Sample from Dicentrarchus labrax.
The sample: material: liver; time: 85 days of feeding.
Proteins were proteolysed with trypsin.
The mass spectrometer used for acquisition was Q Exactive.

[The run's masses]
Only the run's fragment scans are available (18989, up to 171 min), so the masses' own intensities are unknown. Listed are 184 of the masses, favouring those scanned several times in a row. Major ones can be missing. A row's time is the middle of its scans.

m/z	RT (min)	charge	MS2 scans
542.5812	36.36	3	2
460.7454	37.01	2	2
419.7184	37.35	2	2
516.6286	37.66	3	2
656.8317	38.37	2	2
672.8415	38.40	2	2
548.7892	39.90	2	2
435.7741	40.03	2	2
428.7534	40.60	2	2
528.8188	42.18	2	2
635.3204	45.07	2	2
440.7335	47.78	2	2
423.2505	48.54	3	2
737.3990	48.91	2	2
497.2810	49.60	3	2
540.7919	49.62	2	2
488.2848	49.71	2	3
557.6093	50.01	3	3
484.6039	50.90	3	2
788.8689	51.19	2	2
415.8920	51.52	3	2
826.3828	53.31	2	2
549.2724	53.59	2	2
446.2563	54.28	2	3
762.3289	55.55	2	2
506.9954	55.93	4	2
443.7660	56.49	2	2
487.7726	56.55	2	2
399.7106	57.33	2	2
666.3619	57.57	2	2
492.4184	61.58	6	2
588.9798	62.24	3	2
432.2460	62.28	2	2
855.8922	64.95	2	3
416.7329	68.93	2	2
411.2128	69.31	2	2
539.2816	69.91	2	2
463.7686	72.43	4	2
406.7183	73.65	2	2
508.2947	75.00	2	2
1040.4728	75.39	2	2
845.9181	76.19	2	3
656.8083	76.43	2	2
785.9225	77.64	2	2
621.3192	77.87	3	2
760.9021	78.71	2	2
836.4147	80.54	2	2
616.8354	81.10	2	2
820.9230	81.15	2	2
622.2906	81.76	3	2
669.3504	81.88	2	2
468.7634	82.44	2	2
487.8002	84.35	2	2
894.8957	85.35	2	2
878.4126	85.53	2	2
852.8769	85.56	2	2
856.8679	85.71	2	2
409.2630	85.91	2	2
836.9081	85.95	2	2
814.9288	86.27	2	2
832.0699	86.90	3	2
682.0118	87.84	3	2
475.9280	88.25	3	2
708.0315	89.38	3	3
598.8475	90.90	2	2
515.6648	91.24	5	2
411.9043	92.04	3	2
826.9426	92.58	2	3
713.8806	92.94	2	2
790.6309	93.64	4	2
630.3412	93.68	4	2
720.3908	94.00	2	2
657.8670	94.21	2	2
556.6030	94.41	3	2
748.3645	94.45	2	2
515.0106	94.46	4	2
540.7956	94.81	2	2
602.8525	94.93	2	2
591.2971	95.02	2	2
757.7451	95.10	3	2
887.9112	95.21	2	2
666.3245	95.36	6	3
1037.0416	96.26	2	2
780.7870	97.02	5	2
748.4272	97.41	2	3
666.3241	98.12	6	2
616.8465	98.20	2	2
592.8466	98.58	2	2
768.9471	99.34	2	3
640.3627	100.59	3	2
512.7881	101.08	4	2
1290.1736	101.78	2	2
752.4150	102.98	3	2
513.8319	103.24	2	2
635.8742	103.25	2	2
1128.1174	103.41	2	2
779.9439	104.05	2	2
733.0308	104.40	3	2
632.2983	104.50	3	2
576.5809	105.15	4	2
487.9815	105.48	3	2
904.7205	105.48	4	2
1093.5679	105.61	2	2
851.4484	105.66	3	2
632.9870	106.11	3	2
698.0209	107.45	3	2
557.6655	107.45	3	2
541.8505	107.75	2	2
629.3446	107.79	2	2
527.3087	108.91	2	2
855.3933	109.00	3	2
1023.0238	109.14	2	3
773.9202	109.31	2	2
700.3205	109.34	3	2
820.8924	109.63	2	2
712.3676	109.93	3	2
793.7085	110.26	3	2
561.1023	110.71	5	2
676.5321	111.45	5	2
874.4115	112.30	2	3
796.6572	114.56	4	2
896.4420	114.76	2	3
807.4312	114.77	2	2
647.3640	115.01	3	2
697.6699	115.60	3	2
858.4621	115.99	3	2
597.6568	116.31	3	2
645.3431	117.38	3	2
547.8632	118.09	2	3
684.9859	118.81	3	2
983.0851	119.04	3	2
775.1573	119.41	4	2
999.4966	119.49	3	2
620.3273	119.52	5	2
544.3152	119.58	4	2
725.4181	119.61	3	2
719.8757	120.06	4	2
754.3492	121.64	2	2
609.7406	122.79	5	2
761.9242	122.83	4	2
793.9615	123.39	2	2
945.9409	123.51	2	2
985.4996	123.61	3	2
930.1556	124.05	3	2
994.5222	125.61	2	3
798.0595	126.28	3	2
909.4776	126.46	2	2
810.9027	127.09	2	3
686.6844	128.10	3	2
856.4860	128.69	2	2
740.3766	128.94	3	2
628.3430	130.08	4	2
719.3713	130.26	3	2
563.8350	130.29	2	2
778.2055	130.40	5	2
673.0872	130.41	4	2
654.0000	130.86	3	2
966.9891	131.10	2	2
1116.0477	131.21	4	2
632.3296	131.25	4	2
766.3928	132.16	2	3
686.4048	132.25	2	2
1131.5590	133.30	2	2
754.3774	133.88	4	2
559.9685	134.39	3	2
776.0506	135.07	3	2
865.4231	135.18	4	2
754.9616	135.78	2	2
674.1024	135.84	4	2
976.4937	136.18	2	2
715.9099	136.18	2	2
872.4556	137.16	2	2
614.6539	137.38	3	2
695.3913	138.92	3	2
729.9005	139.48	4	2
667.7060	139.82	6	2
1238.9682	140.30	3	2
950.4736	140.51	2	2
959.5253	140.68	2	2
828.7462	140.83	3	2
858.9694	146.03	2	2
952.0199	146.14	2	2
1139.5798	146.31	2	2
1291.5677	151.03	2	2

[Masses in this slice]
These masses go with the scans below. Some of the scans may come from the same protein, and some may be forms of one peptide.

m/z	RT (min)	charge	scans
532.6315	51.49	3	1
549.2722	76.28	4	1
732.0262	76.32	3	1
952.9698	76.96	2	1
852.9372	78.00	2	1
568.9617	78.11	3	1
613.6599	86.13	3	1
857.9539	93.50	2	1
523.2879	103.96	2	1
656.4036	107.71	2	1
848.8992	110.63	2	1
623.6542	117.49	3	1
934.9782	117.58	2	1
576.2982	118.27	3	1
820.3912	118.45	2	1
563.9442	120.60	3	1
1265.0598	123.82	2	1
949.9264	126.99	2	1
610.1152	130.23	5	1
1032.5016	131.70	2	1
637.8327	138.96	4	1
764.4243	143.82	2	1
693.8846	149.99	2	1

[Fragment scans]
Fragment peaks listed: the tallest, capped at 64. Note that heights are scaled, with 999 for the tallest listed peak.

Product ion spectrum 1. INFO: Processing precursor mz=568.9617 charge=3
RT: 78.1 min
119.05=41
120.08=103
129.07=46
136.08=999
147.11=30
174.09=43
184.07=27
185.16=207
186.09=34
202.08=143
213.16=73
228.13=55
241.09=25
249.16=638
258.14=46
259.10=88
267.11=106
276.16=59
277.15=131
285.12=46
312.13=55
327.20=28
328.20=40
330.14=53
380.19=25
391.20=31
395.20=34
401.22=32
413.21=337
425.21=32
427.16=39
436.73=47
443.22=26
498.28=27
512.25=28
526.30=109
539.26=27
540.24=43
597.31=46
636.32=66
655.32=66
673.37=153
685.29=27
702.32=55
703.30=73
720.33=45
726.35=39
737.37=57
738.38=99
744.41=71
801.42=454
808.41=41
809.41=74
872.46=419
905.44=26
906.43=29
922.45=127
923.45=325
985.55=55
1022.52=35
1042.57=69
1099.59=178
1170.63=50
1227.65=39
Interpreted peaks: 120.08 = imm. F; 129.07 = internal-GA; 136.08 = imm. Y; 147.11 = y1; 174.09 = internal-NS-CO; 184.07 = internal-NS-H2O; 186.09 = internal-GAG; 202.08 = internal-NS; 228.13 = internal-LN; 241.09 = internal-NSG-H2O; 249.16 = a2; 258.14 = y2-H2O; 259.10 = internal-NSG; 267.11 = internal-HE; 276.16 = y2; 277.15 = b2; 330.14 = internal-NSGA; 380.19 = internal-IHE; 391.20 = b3; 395.20 = y3-H2O; 401.22 = y7^2; 413.21 = y3; 436.73 = y8^2; 526.30 = y4; 673.37 = y5; 702.32 = b8-H2O; 703.30 = b8-NH3; 720.33 = b8; 744.41 = y6; 801.42 = y7; 872.46 = y8; 985.55 = y9; 1042.57 = y10; 1099.59 = y11; 1170.63 = y12; 1227.65 = y13
Shortlist:
  YLNSGAGGLAGAFIHEK (very strong, 99%)
Probable co-eluting peptide: IVNATGFWAR/2 at m/z 567.81, with 213.16 = b2; 327.20 = b3; 636.32 = y5; 737.37 = y6; 808.41 = y7; 922.45 = y8

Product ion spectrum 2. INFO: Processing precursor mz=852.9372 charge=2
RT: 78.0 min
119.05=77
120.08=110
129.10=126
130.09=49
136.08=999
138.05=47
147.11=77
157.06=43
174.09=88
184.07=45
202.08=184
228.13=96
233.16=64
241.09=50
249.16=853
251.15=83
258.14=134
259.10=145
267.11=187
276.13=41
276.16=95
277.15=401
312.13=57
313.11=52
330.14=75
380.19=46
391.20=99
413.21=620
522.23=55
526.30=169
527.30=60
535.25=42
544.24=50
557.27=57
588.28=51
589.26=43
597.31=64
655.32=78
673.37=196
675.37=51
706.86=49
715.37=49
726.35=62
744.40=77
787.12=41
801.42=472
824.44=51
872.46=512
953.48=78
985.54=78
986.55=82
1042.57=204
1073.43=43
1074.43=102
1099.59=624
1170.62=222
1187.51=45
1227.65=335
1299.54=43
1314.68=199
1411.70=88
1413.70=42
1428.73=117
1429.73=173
The same neutral mass as scan 1, in a different charge state and at about the same time. Shared peaks include scan 1's y6, y7, y8, y9, y10, y11, y12 and y13.
Interpreted peaks: 120.08 = imm. F; 129.10 = y1-H2O; 130.09 = y1-NH3; 136.08 = imm. Y; 147.11 = y1; 174.09 = internal-NS-CO; 184.07 = internal-NS-H2O; 202.08 = internal-NS; 228.13 = internal-LN; 241.09 = internal-NSG-H2O; 249.16 = a2; 251.15 = internal-IH; 258.14 = y2-H2O; 259.10 = internal-NSG; 267.11 = internal-HE; 276.13 = internal-GAF; 276.16 = y2; 277.15 = b2; 330.14 = internal-NSGA; 380.19 = internal-IHE; 391.20 = b3; 413.21 = y3; 526.30 = y4; 535.25 = b5; 588.28 = b6-H2O; 589.26 = b6-NH3; 673.37 = y5; 715.37 = b15^2; 744.40 = y6; 801.42 = y7; 872.46 = y8; 985.54 = y9; 986.55 = y9 M+1; 1042.57 = y10; 1099.59 = y11; 1170.62 = y12; 1227.65 = y13; 1314.68 = y14; 1411.70 = b15-H2O; 1428.73 = y15; 1429.73 = b15
Shortlist:
  YLNSGAGGLAGAFIHEK (very strong, 99%)

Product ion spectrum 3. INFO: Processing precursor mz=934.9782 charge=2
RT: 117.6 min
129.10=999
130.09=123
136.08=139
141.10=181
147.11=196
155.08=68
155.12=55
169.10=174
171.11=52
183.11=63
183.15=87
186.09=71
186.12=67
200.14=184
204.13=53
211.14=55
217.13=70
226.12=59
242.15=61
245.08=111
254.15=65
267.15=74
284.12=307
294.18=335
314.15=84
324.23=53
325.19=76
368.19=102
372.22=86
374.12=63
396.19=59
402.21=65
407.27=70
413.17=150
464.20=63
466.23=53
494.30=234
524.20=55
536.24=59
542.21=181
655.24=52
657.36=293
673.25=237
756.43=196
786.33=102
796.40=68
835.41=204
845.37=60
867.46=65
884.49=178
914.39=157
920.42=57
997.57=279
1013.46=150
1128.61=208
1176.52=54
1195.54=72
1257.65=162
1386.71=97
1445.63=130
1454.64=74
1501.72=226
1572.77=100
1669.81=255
Interpreted peaks: 129.10 = y1-H2O; 130.09 = y1-NH3; 136.08 = imm. Y; 141.10 = internal-PA-CO; 147.11 = y1; 169.10 = internal-PA; 183.11 = b2-NH3; 200.14 = b2; 242.15 = internal-LQ; 245.08 = internal-DE; 284.12 = internal-PAD; 294.18 = y2; 374.12 = internal-DEE; 407.27 = y3; 413.17 = internal-PADE; 466.23 = b5-NH3; 494.30 = y4; 542.21 = internal-PADEE; 657.36 = y5; 673.25 = internal-PADEEM; 756.43 = y6; 835.41 = y14^2; 867.46 = y7-NH3; 884.49 = y7; 997.57 = y8; 1128.61 = y9; 1257.65 = y10; 1501.72 = y12; 1572.77 = y13; 1669.81 = y14
Shortlist:
  AKPADEEMLQVYSLFK (very strong, 99%)

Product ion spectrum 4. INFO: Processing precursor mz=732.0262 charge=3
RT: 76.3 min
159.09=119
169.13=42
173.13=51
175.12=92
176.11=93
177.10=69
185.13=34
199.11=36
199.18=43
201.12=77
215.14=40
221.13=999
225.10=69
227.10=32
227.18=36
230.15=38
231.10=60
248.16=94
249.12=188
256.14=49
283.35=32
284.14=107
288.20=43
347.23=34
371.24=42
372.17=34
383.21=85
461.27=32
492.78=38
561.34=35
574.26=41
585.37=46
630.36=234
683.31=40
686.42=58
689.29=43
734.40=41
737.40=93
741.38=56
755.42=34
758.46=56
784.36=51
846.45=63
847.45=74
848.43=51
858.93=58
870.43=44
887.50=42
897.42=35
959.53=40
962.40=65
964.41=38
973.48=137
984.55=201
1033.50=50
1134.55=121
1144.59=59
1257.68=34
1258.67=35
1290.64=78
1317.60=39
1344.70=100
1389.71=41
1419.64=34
Interpreted peaks: 159.09 = imm. W; 173.13 = internal-SL-CO; 199.11 = internal-PE-CO; 201.12 = internal-SL; 221.13 = a2; 225.10 = internal-HS; 227.10 = internal-PE; 230.15 = y2-H2O; 231.10 = internal-TE; 248.16 = y2; 249.12 = b2; 256.14 = internal-PW-CO; 284.14 = internal-PW; 347.23 = y3; 372.17 = internal-SFH; 383.21 = internal-PWV; 492.78 = y8^2; 630.36 = y5; 737.40 = internal-PEKPWV; 741.38 = y12^2; 758.46 = y6; 887.50 = y7; 973.48 = y16^2; 984.55 = y8; 1144.59 = y9; 1344.70 = y11
Shortlist:
  TFTESFHSLC[Carbamidomethyl]PEKPWVTK (very strong, 99%)

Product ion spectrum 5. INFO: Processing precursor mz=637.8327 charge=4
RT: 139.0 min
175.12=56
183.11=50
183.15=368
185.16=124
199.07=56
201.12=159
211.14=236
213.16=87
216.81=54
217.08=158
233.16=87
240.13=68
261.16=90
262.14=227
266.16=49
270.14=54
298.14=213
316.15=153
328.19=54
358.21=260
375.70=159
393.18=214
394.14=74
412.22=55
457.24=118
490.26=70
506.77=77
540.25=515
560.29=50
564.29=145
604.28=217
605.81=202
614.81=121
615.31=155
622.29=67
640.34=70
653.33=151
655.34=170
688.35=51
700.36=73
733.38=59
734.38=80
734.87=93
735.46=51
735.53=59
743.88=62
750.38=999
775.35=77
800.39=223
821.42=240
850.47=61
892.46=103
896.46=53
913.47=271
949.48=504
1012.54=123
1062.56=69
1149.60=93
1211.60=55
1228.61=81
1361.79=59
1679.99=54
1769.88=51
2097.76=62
Interpreted peaks: none
Shortlist: unknown

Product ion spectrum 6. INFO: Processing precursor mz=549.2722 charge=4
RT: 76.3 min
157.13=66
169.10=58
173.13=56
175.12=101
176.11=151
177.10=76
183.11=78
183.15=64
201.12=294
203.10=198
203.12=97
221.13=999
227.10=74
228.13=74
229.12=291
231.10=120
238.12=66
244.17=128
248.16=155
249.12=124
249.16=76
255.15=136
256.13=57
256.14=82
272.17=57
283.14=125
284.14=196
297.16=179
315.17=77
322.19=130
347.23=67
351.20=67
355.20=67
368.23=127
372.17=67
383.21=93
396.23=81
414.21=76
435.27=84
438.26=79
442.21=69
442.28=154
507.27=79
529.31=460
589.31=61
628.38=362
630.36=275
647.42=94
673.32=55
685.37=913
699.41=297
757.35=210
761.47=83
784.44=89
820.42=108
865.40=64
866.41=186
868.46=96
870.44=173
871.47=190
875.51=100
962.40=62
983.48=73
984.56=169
Same neutral mass as scan 4, in a different charge state and at about the same time. The peaks in common include that scan's b2, y2, y3, y5 and y8.
Interpreted peaks: 221.13 = a2; 248.16 = y2; 249.12 = b2; 347.23 = y3; 630.36 = y5; 984.56 = y8
Shortlist:
  TFTESFHSLC[Carbamidomethyl]PEKPWVTK (strong, 90%)
Probable co-eluting peptide: ALHILVNNAAVSGLPR/3 at m/z 548.99, with 175.12 = y1; 272.17 = y2; 322.19 = b3; 435.27 = b4; 442.28 = y4; 529.31 = y5; 628.38 = y6; 647.42 = b6; 699.41 = y7; 761.47 = b7; 875.51 = b8

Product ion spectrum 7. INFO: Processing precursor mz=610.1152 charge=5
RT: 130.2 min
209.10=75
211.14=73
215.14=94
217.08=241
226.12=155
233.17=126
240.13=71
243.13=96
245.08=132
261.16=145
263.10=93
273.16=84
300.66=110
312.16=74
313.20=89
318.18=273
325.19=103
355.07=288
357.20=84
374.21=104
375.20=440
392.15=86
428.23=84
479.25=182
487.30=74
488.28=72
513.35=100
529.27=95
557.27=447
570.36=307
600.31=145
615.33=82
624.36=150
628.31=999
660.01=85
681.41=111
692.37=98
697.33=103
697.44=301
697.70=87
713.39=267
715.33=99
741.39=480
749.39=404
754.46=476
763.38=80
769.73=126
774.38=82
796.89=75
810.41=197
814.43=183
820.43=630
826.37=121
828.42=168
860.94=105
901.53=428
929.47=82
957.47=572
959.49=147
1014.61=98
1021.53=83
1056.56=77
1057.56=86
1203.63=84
Interpreted peaks: 209.10 = internal-HA; 215.14 = internal-EL-CO; 217.08 = internal-SE; 243.13 = internal-EL; 245.08 = internal-DE; 261.16 = y2; 313.20 = b3; 318.18 = y3; 375.20 = y4; 428.23 = b4; 479.25 = y10^2; 488.28 = y5; 529.27 = a5; 557.27 = b5; 600.31 = a6; 628.31 = b6; 692.37 = y7; 713.39 = a7; 741.39 = b7; 749.39 = y8; 810.41 = b8-H2O; 820.43 = y9; 828.42 = b8; 929.47 = b27^3; 1056.56 = y11; 1057.56 = y11 M+1; 1203.63 = y12
Shortlist:
  GVRDEALSELSGIKDC[Carbamidomethyl]IFVHAGGFIGGNK (very strong, 99%)

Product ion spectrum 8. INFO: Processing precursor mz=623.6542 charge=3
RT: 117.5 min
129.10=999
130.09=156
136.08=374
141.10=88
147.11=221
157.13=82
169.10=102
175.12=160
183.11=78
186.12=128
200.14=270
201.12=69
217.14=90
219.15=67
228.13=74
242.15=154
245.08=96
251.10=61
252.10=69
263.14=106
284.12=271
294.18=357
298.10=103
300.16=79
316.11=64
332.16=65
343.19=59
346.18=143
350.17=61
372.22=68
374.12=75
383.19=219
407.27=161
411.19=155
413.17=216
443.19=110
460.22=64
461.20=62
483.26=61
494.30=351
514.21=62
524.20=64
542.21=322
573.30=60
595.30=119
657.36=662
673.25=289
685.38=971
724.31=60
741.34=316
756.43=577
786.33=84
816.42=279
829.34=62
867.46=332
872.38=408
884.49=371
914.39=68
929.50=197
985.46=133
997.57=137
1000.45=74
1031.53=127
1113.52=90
The same neutral mass as scan 3, at another charge and at about the same time. Shared peaks include scan 3's y1, y2, y3, y4, y5, y6, y7 and y8.
Interpreted peaks: 129.10 = y1-H2O; 130.09 = y1-NH3; 136.08 = imm. Y; 141.10 = internal-PA-CO; 147.11 = y1; 169.10 = internal-PA; 183.11 = b2-NH3; 200.14 = b2; 201.12 = internal-SL; 228.13 = internal-QV; 242.15 = internal-LQ; 245.08 = internal-DE; 251.10 = internal-YS; 263.14 = internal-VY; 284.12 = internal-PAD; 294.18 = y2; 298.10 = internal-ADE-H2O; 316.11 = internal-ADE; 332.16 = internal-VYS-H2O; 350.17 = internal-VYS; 374.12 = internal-DEE; 407.27 = y3; 413.17 = internal-PADE; 483.26 = b5; 494.30 = y4; 542.21 = internal-PADEE; 657.36 = y5; 673.25 = internal-PADEEM; 724.31 = b7-NH3; 741.34 = b7; 756.43 = y6; 867.46 = y7-NH3; 872.38 = b8; 884.49 = y7; 985.46 = b9; 997.57 = y8; 1113.52 = b10
Shortlist:
  AKPADEEMLQVYSLFK (very strong, 99%)

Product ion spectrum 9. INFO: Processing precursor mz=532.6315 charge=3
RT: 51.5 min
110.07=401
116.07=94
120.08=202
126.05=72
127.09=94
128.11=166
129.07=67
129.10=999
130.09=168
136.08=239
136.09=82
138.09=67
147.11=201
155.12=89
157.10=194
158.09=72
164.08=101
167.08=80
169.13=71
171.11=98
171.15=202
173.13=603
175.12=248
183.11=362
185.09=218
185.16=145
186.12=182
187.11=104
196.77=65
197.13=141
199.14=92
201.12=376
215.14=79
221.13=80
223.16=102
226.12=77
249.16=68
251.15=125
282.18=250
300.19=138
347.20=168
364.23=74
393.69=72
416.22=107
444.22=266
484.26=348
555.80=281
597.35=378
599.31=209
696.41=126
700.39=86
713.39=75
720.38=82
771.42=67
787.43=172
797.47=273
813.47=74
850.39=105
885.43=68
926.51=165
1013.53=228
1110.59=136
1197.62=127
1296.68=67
Interpreted peaks: 110.07 = imm. H; 157.10 = internal-SP-CO; 158.09 = y1-NH3; 167.08 = internal-SP-H2O; 171.15 = internal-VV-CO; 173.13 = a2; 175.12 = y1; 183.11 = b2-H2O; 185.09 = internal-SP; 187.11 = internal-VS; 199.14 = internal-VV; 201.12 = b2; 223.16 = internal-LH-CO; 251.15 = internal-LH; 282.18 = b3-H2O; 300.19 = b3; 347.20 = y3; 484.26 = y4; 555.80 = y10^2; 597.35 = y5; 599.31 = y11^2; 696.41 = y6; 797.47 = y7; 926.51 = y8; 1013.53 = y9; 1110.59 = y10; 1197.62 = y11; 1296.68 = y12
Shortlist:
  VTVVSPSETVLHTAR (very strong, 99%)

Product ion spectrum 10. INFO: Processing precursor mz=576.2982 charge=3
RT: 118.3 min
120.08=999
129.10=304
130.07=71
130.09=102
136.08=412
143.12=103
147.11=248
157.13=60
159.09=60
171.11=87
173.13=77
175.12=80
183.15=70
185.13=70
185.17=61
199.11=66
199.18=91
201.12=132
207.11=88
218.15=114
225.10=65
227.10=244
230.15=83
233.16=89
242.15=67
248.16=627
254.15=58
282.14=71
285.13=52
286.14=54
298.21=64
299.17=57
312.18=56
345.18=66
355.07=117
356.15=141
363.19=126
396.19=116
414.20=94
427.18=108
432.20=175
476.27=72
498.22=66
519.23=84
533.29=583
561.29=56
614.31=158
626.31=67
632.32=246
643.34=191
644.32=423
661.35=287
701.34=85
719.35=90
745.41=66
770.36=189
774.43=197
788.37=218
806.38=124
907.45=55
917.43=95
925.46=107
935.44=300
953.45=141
Interpreted peaks: 120.08 = imm. F; 129.10 = y1-H2O; 130.09 = y1-NH3; 143.12 = internal-GL-CO; 147.11 = y1; 171.11 = internal-GL; 173.13 = internal-SL-CO; 201.12 = internal-SL; 225.10 = internal-HS; 230.15 = y2-H2O; 242.15 = internal-IQ; 248.16 = y2; 285.13 = internal-FH; 286.14 = internal-GLD; 299.17 = internal-IQG; 345.18 = y3-H2O; 363.19 = y3; 414.20 = b3-H2O; 432.20 = b3; 476.27 = y4; 519.23 = b4; 533.29 = y5; 614.31 = b5-H2O; 626.31 = b11^2; 632.32 = b5; 643.34 = y6-H2O; 644.32 = y6-NH3; 661.35 = y6; 701.34 = b6-H2O; 719.35 = b6; 774.43 = y7; 788.37 = b7-H2O; 806.38 = b7; 925.46 = a8; 935.44 = b8-H2O; 953.45 = b8
Shortlist:
  FFHSLSSFIQGLDTK (very strong, 99%)

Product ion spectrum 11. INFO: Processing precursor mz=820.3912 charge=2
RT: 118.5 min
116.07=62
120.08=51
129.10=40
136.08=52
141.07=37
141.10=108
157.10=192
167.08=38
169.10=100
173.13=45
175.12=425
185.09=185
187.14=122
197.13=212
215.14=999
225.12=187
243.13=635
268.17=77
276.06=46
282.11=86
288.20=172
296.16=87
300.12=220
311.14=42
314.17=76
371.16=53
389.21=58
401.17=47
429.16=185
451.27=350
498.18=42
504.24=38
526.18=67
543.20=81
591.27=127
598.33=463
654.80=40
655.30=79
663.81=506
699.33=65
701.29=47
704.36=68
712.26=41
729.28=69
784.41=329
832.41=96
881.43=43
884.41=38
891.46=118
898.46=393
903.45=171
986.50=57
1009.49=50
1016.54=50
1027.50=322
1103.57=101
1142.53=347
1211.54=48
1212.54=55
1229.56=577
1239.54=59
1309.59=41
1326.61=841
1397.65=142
Interpreted peaks: 120.08 = imm. F; 136.08 = imm. Y; 141.10 = internal-AP-CO; 157.10 = internal-PS-CO; 167.08 = internal-PS-H2O; 169.10 = internal-AP; 175.12 = y1; 185.09 = internal-PS; 215.14 = a2; 225.12 = b2-H2O; 243.13 = b2; 282.11 = internal-PSD-H2O; 288.20 = y2; 296.16 = b3-H2O; 300.12 = internal-PSD; 314.17 = b3; 371.16 = internal-APSD; 429.16 = internal-PSDE; 451.27 = y3; 543.20 = internal-PSDEN; 598.33 = y4; 654.80 = y10-H2O^2; 655.30 = y10-NH3^2; 663.81 = y10^2; 699.33 = y11^2; 729.28 = internal-PSDENW; 784.41 = y5; 881.43 = y6-NH3; 898.46 = y6; 1009.49 = y7-H2O; 1027.50 = y7; 1142.53 = y8; 1211.54 = y9-H2O; 1212.54 = y9-NH3; 1229.56 = y9; 1309.59 = y10-NH3; 1326.61 = y10; 1397.65 = y11
Shortlist:
  ELAPSDENWFYIR (very strong, 99%)

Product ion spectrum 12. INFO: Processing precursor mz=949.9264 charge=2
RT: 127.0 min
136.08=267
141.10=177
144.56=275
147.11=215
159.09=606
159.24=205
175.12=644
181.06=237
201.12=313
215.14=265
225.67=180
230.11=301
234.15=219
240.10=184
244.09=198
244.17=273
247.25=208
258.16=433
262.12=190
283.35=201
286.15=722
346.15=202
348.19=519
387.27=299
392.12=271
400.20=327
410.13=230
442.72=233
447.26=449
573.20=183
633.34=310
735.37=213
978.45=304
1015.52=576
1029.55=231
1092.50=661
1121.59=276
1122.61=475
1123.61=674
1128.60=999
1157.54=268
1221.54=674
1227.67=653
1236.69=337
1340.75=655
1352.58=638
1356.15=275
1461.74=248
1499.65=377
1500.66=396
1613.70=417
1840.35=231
Interpreted peaks: 159.09 = imm. W; 175.12 = y1; 258.16 = a2; 286.15 = b2; 387.27 = y3; 400.20 = b3; 633.34 = y5; 978.45 = y8; 1092.50 = y9; 1221.54 = y10; 1352.58 = y11; 1499.65 = y12; 1500.66 = y12 M+1; 1613.70 = y13
Shortlist:
  VWNFMENSEEMDLVR (very strong, 99%)

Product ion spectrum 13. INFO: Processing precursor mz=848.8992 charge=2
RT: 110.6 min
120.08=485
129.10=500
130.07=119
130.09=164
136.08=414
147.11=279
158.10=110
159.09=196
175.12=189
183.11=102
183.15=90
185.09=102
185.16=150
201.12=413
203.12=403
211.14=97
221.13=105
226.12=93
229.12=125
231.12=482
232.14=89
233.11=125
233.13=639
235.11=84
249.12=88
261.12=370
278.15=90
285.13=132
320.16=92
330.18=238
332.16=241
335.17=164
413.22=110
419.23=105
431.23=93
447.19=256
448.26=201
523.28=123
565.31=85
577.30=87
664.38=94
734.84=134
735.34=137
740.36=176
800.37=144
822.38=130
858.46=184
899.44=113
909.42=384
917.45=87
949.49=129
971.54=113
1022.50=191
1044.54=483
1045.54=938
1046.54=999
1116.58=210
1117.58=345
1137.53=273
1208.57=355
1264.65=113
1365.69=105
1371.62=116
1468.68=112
Interpreted peaks: 129.10 = y1-H2O; 130.09 = y1-NH3; 136.08 = imm. Y; 147.11 = y1; 201.12 = a2; 229.12 = b2; 261.12 = y2-NH3; 278.15 = y2; 332.16 = internal-PYA; 335.17 = y3; 431.23 = y4-NH3; 447.19 = internal-PYAD; 448.26 = y4; 577.30 = y5; 734.84 = y13^2; 735.34 = y13^2 M+1; 822.38 = y7; 909.42 = y8; 1022.50 = y9; 1137.53 = y10; 1208.57 = y11; 1371.62 = y12; 1468.68 = y13
Shortlist:
  EVPYADLSNMEIGMK (very strong, 99%)

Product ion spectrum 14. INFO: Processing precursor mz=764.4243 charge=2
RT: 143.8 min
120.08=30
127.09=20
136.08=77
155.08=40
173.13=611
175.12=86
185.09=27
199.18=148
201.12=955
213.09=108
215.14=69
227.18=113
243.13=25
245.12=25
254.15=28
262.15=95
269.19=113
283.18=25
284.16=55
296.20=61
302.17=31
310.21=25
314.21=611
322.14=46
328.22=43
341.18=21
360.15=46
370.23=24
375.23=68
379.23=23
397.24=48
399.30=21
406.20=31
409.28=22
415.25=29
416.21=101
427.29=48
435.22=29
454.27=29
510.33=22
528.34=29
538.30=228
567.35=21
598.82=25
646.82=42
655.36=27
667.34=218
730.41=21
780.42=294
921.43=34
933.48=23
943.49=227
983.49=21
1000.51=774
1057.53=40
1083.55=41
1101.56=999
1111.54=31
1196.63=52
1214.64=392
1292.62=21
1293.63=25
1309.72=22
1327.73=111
Interpreted peaks: 136.08 = imm. Y; 173.13 = a2; 175.12 = y1; 199.18 = internal-LL-CO; 201.12 = b2; 215.14 = internal-LT; 227.18 = internal-LL; 243.13 = internal-LE; 245.12 = y2-NH3; 262.15 = y2; 296.20 = b3-H2O; 310.21 = internal-LLT-H2O; 314.21 = b3; 322.14 = internal-TGY; 328.22 = internal-LLT; 375.23 = y3; 399.30 = a4; 406.20 = internal-YLE; 409.28 = b4-H2O; 427.29 = b4; 435.22 = internal-LTGY; 510.33 = b5-H2O; 528.34 = b5; 538.30 = y4; 567.35 = b6-H2O; 598.82 = y10-H2O^2; 655.36 = y11-H2O^2; 667.34 = y5; 730.41 = b7-H2O; 780.42 = y6; 943.49 = y7; 983.49 = y8-NH3; 1000.51 = y8; 1083.55 = y9-H2O; 1101.56 = y9; 1196.63 = y10-H2O; 1214.64 = y10; 1309.72 = y11-H2O; 1327.73 = y11
Shortlist:
  SLLLTGYLEYLSR (very strong, 99%)

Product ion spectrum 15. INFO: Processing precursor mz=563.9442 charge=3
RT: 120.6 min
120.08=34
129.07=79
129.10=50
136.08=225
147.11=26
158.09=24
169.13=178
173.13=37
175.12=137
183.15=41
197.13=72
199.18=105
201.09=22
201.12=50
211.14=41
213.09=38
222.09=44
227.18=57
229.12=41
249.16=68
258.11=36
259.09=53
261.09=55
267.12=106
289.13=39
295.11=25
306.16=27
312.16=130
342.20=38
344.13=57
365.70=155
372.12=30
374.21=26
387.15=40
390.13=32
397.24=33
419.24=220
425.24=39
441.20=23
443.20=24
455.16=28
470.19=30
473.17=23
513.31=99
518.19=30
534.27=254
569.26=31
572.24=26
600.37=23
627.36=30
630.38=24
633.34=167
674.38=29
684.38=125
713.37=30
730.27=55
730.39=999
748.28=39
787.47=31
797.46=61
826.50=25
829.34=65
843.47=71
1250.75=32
Interpreted peaks: none
Shortlist: unknown

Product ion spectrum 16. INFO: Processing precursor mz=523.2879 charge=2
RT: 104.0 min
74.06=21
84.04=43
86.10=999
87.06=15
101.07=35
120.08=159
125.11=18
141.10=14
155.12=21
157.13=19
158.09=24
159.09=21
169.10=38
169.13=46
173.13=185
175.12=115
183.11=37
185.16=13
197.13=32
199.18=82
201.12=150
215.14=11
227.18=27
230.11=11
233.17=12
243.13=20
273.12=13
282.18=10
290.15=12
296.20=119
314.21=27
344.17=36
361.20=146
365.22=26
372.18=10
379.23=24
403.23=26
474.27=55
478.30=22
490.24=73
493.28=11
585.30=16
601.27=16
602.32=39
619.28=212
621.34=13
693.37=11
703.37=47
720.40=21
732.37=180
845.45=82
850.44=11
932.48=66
Interpreted peaks: 84.04 = imm. E-H2O; 86.10 = imm. L/I; 158.09 = y1-NH3; 159.09 = imm. W; 173.13 = a2; 175.12 = y1; 183.11 = b2-H2O; 199.18 = internal-LL-CO; 201.12 = b2; 215.14 = internal-LE-CO; 227.18 = internal-LL; 243.13 = internal-LE; 296.20 = b3-H2O; 314.21 = b3; 344.17 = y2-NH3; 361.20 = y2; 372.18 = internal-LEE; 490.24 = y3; 601.27 = y4-H2O; 619.28 = y4; 732.37 = y5; 845.45 = y6; 932.48 = y7
Shortlist:
  LSLLEEWR (very strong, 99%)
Probable co-eluting peptide: VPPAINQFTQALDR/3 at m/z 523.95, with 197.13 = b2; 290.15 = y2; 365.22 = b4; 403.23 = y3; 474.27 = y4; 478.30 = b5; 602.32 = y5; 703.37 = y6; 720.40 = b7; 850.44 = y7

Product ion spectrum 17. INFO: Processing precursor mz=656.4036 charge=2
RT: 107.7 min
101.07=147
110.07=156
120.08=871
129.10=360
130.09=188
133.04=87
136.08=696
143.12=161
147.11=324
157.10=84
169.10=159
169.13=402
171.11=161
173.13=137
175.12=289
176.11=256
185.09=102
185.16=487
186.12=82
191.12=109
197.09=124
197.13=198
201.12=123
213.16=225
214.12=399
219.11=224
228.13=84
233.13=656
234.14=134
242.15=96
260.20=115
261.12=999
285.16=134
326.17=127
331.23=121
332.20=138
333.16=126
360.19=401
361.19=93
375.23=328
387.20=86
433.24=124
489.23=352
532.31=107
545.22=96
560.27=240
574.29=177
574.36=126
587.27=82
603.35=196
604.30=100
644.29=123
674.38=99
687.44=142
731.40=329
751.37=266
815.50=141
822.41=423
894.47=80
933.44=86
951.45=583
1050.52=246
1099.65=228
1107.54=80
Interpreted peaks: 101.07 = imm. Q; 129.10 = y1-H2O; 130.09 = y1-NH3; 147.11 = y1; 185.16 = a2; 213.16 = b2; 234.14 = y2; 574.36 = y5; 687.44 = y6; 815.50 = y7; 1099.65 = y10
Shortlist:
  VLGNLQLNLLSK (strong, 90%)

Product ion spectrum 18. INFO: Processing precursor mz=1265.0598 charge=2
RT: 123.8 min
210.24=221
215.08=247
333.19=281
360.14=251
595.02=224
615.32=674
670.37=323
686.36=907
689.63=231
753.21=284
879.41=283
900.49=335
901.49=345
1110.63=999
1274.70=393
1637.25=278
Interpreted peaks: 215.08 = b2-H2O; 333.19 = y2; 360.14 = internal-TEE; 615.32 = y5; 686.36 = y6; 900.49 = y8; 901.49 = y8 M+1; 1110.63 = y10
Shortlist:
  MTEEFDEDSGDYPLTIAGPQWK (weak, 60%)
  another sequence or form (weak, 40%)

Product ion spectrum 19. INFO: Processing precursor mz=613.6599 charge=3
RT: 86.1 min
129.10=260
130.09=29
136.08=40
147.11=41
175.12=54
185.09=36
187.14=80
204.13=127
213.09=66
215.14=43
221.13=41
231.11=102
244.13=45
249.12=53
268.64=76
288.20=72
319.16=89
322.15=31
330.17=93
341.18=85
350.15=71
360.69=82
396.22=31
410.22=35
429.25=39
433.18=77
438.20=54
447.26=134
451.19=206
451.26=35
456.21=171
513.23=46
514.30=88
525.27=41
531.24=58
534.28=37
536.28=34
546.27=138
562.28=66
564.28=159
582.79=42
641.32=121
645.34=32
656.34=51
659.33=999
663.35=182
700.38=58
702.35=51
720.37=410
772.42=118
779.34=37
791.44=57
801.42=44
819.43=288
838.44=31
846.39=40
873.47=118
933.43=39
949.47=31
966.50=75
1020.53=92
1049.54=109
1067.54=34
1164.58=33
Interpreted peaks: 175.12 = y1; 525.27 = y9-H2O^2; 534.28 = y9^2; 582.79 = y10^2; 772.42 = b7; 873.47 = b8; 949.47 = y8-NH3; 966.50 = y8; 1049.54 = y9-H2O; 1067.54 = y9; 1164.58 = y10
Shortlist:
  AGSRFRPTKEPNPEPR (very weak, 35%)
  another sequence or form (moderate, 65%)

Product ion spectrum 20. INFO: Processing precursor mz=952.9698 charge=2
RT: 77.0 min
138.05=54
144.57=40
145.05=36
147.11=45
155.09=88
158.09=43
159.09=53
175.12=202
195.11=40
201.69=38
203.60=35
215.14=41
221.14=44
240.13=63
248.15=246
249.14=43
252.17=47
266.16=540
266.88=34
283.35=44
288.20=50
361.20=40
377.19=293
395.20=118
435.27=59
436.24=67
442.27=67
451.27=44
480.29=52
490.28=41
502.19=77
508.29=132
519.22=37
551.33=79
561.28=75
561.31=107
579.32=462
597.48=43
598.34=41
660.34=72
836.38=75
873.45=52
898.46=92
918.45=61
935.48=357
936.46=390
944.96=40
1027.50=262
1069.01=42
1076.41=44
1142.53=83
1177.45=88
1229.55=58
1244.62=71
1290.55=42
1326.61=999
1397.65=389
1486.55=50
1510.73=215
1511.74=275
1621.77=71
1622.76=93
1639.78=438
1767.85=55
Against scan 11, the neutral mass is about 265.16 Da heavier. Shared peaks include that scan's y3, y4, y6, y7, y8, y9, y10 and y11. Moved by the same mass: scan 11's b2 to 508.29 (b4 here), b3 to 579.32 (b5 here).
Interpreted peaks: 158.09 = y1-NH3; 159.09 = imm. W; 175.12 = y1; 248.15 = b2-H2O; 249.14 = b2-NH3; 266.16 = b2; 288.20 = y2; 377.19 = b3-H2O; 395.20 = b3; 442.27 = internal-KELA; 451.27 = y3; 480.29 = a4; 490.28 = b4-H2O; 508.29 = b4; 551.33 = a5; 561.31 = b5-H2O; 579.32 = b5; 598.34 = y4; 898.46 = y6; 1027.50 = y7; 1142.53 = y8; 1229.55 = y9; 1326.61 = y10; 1397.65 = y11; 1510.73 = y12; 1511.74 = y12 M+1; 1621.77 = y13-H2O; 1622.76 = y13-H2O M+1; 1639.78 = y13
Shortlist:
  HKELAPSDENWFYIR (very strong, 99%)

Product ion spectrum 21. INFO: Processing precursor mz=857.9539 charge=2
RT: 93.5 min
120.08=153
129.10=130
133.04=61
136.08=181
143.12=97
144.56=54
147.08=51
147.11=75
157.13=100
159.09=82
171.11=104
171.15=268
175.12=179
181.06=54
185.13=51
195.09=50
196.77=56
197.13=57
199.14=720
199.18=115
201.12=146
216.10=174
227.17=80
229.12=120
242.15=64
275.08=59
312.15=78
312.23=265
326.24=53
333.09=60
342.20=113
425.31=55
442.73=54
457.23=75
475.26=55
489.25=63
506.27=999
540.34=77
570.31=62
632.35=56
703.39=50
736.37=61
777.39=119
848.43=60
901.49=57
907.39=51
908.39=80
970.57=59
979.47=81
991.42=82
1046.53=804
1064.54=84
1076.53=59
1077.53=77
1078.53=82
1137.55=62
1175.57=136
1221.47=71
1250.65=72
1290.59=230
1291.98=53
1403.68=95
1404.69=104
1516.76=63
Interpreted peaks: 136.08 = imm. Y; 171.15 = a2; 175.12 = y1; 199.14 = b2; 199.18 = internal-IL-CO; 201.12 = internal-LD-CO; 227.17 = internal-IL; 229.12 = internal-LD; 312.15 = internal-VDP; 312.23 = b3; 326.24 = internal-VIL; 342.20 = internal-ILD; 425.31 = b4; 489.25 = y4-NH3; 506.27 = y4; 540.34 = b5; 777.39 = y7; 848.43 = y8; 1046.53 = y10; 1175.57 = y11; 1290.59 = y12; 1403.68 = y13; 1404.69 = y13 M+1; 1516.76 = y14
Shortlist:
  VVILDEPTAGVDPYAR (very strong, 99%)

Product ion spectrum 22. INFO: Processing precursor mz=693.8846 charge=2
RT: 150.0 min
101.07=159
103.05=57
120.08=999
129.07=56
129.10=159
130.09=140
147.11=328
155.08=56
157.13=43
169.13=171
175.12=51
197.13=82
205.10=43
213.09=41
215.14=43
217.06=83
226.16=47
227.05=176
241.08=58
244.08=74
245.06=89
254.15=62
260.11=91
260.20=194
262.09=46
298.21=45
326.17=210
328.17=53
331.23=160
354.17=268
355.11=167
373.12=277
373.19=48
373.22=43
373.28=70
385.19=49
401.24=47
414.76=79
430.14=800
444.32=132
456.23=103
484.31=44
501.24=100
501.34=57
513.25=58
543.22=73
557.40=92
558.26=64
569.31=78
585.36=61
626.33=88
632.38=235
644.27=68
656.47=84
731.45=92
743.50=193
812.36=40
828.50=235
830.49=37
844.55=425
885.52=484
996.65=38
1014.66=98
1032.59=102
Interpreted peaks: none
Shortlist: no reliable match

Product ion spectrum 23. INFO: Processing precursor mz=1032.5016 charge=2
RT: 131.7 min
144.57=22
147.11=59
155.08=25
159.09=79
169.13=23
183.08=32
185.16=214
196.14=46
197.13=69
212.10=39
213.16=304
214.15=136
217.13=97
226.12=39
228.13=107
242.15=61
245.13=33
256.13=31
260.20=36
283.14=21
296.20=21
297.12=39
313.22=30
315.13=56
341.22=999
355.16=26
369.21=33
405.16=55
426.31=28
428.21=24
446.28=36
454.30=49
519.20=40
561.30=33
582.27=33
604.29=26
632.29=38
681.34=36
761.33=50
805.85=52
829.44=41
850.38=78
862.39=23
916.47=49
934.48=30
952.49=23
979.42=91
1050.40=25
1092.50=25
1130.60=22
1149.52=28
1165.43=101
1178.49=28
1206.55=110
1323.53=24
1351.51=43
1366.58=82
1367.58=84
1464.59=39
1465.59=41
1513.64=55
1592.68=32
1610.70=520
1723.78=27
Interpreted peaks: 147.11 = y1; 159.09 = imm. W; 185.16 = a2; 213.16 = b2; 214.15 = internal-QI-CO; 217.13 = internal-PF-CO; 228.13 = internal-VQ; 242.15 = internal-QI; 245.13 = internal-PF; 260.20 = y2; 313.22 = a3; 341.22 = b3; 405.16 = internal-PFC[Carbamidomethyl]; 426.31 = a4; 446.28 = y3; 454.30 = b4; 519.20 = internal-PFC[Carbamidomethyl]GG; 561.30 = y4; 632.29 = internal-PFC[Carbamidomethyl]GGI; 805.85 = y13^2; 850.38 = y6; 862.39 = y14^2; 979.42 = y7; 1092.50 = y8; 1149.52 = y9; 1206.55 = y10; 1366.58 = y11; 1367.58 = y11 M+1; 1513.64 = y12; 1592.68 = y13-H2O; 1610.70 = y13; 1723.78 = y14
Shortlist:
  IVQIPFC[Carbamidomethyl]GGIEC[Carbamidomethyl]EDWIK (very strong, 99%)

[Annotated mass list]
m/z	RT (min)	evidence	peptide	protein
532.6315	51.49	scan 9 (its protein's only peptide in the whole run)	VTVVSPSETVLHTAR	Aminopeptidase NAALADL1 (A0A8P4G201) (rests on one peptide)
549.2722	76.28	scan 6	TFTESFHSLC[Carbamidomethyl]PEKPWVTK	myg1
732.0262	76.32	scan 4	TFTESFHSLC[Carbamidomethyl]PEKPWVTK	myg1
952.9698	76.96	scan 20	HKELAPSDENWFYIR	Small ribosomal subunit protein eS19 (A0A8P4JYT0)
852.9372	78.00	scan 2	YLNSGAGGLAGAFIHEK	KYNU
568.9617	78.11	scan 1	YLNSGAGGLAGAFIHEK	KYNU
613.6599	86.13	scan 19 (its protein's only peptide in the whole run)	AGSRFRPTKEPNPEPR (only a guess)	pdgfbb, if the peptide is right (rests on one peptide)
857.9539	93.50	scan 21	VVILDEPTAGVDPYAR	P-type phospholipid transporter (A0A8C4HAU3)
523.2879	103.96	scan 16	LSLLEEWR	myg1
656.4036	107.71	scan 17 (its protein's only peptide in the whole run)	VLGNLQLNLLSK	exoc7 (rests on one peptide)
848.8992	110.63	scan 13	EVPYADLSNMEIGMK	Scaffold protein ILK (A0A8P4FXT4)
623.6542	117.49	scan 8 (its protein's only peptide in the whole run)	AKPADEEMLQVYSLFK	Acyl-CoA-binding protein (A0A8P4KDN7) (rests on one peptide)
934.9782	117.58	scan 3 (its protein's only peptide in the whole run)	AKPADEEMLQVYSLFK	Acyl-CoA-binding protein (A0A8P4KDN7) (rests on one peptide)
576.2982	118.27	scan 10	FFHSLSSFIQGLDTK	P-type phospholipid transporter (A0A8C4HAU3)
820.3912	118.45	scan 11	ELAPSDENWFYIR	Small ribosomal subunit protein eS19 (A0A8P4JYT0)
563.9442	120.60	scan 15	unknown	-
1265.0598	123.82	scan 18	MTEEFDEDSGDYPLTIAGPQWK (uncertain)	stag2b, if the peptide is right
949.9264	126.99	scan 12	VWNFMENSEEMDLVR	P-type phospholipid transporter (A0A8C4HAU3)
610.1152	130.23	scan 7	GVRDEALSELSGIKDC[Carbamidomethyl]IFVHAGGFIGGNK	myg1
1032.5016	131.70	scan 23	IVQIPFC[Carbamidomethyl]GGIEC[Carbamidomethyl]EDWIK	eprs1
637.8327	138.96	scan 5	unknown	-
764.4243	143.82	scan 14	SLLLTGYLEYLSR	KYNU
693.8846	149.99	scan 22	unknown	-

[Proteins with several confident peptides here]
- Scans 1, 2 and 14: 2 peptides of Kynureninase (KYNU, A0A8C4ECR1). These scans cover residues 277-293 and 361-373 of its 469 residues.
- Scans 4, 6, 7 and 16: 3 peptides of Uncharacterized protein (myg1, A0A8C4F4U6). These scans cover residues 133-150 and 338-374 of its 399 residues.
- Scans 10, 12 and 21: 3 peptides of P-type phospholipid transporter (LOC127354138, A0A8C4HAU3). These scans cover residues 428-442, 1058-1073 and 1592-1606 of its 2281 residues.
- Scans 11 and 20: 2 peptides of Small ribosomal subunit protein eS19 (A0A8P4JYT0). These scans cover residues 108-122 of its 212 residues.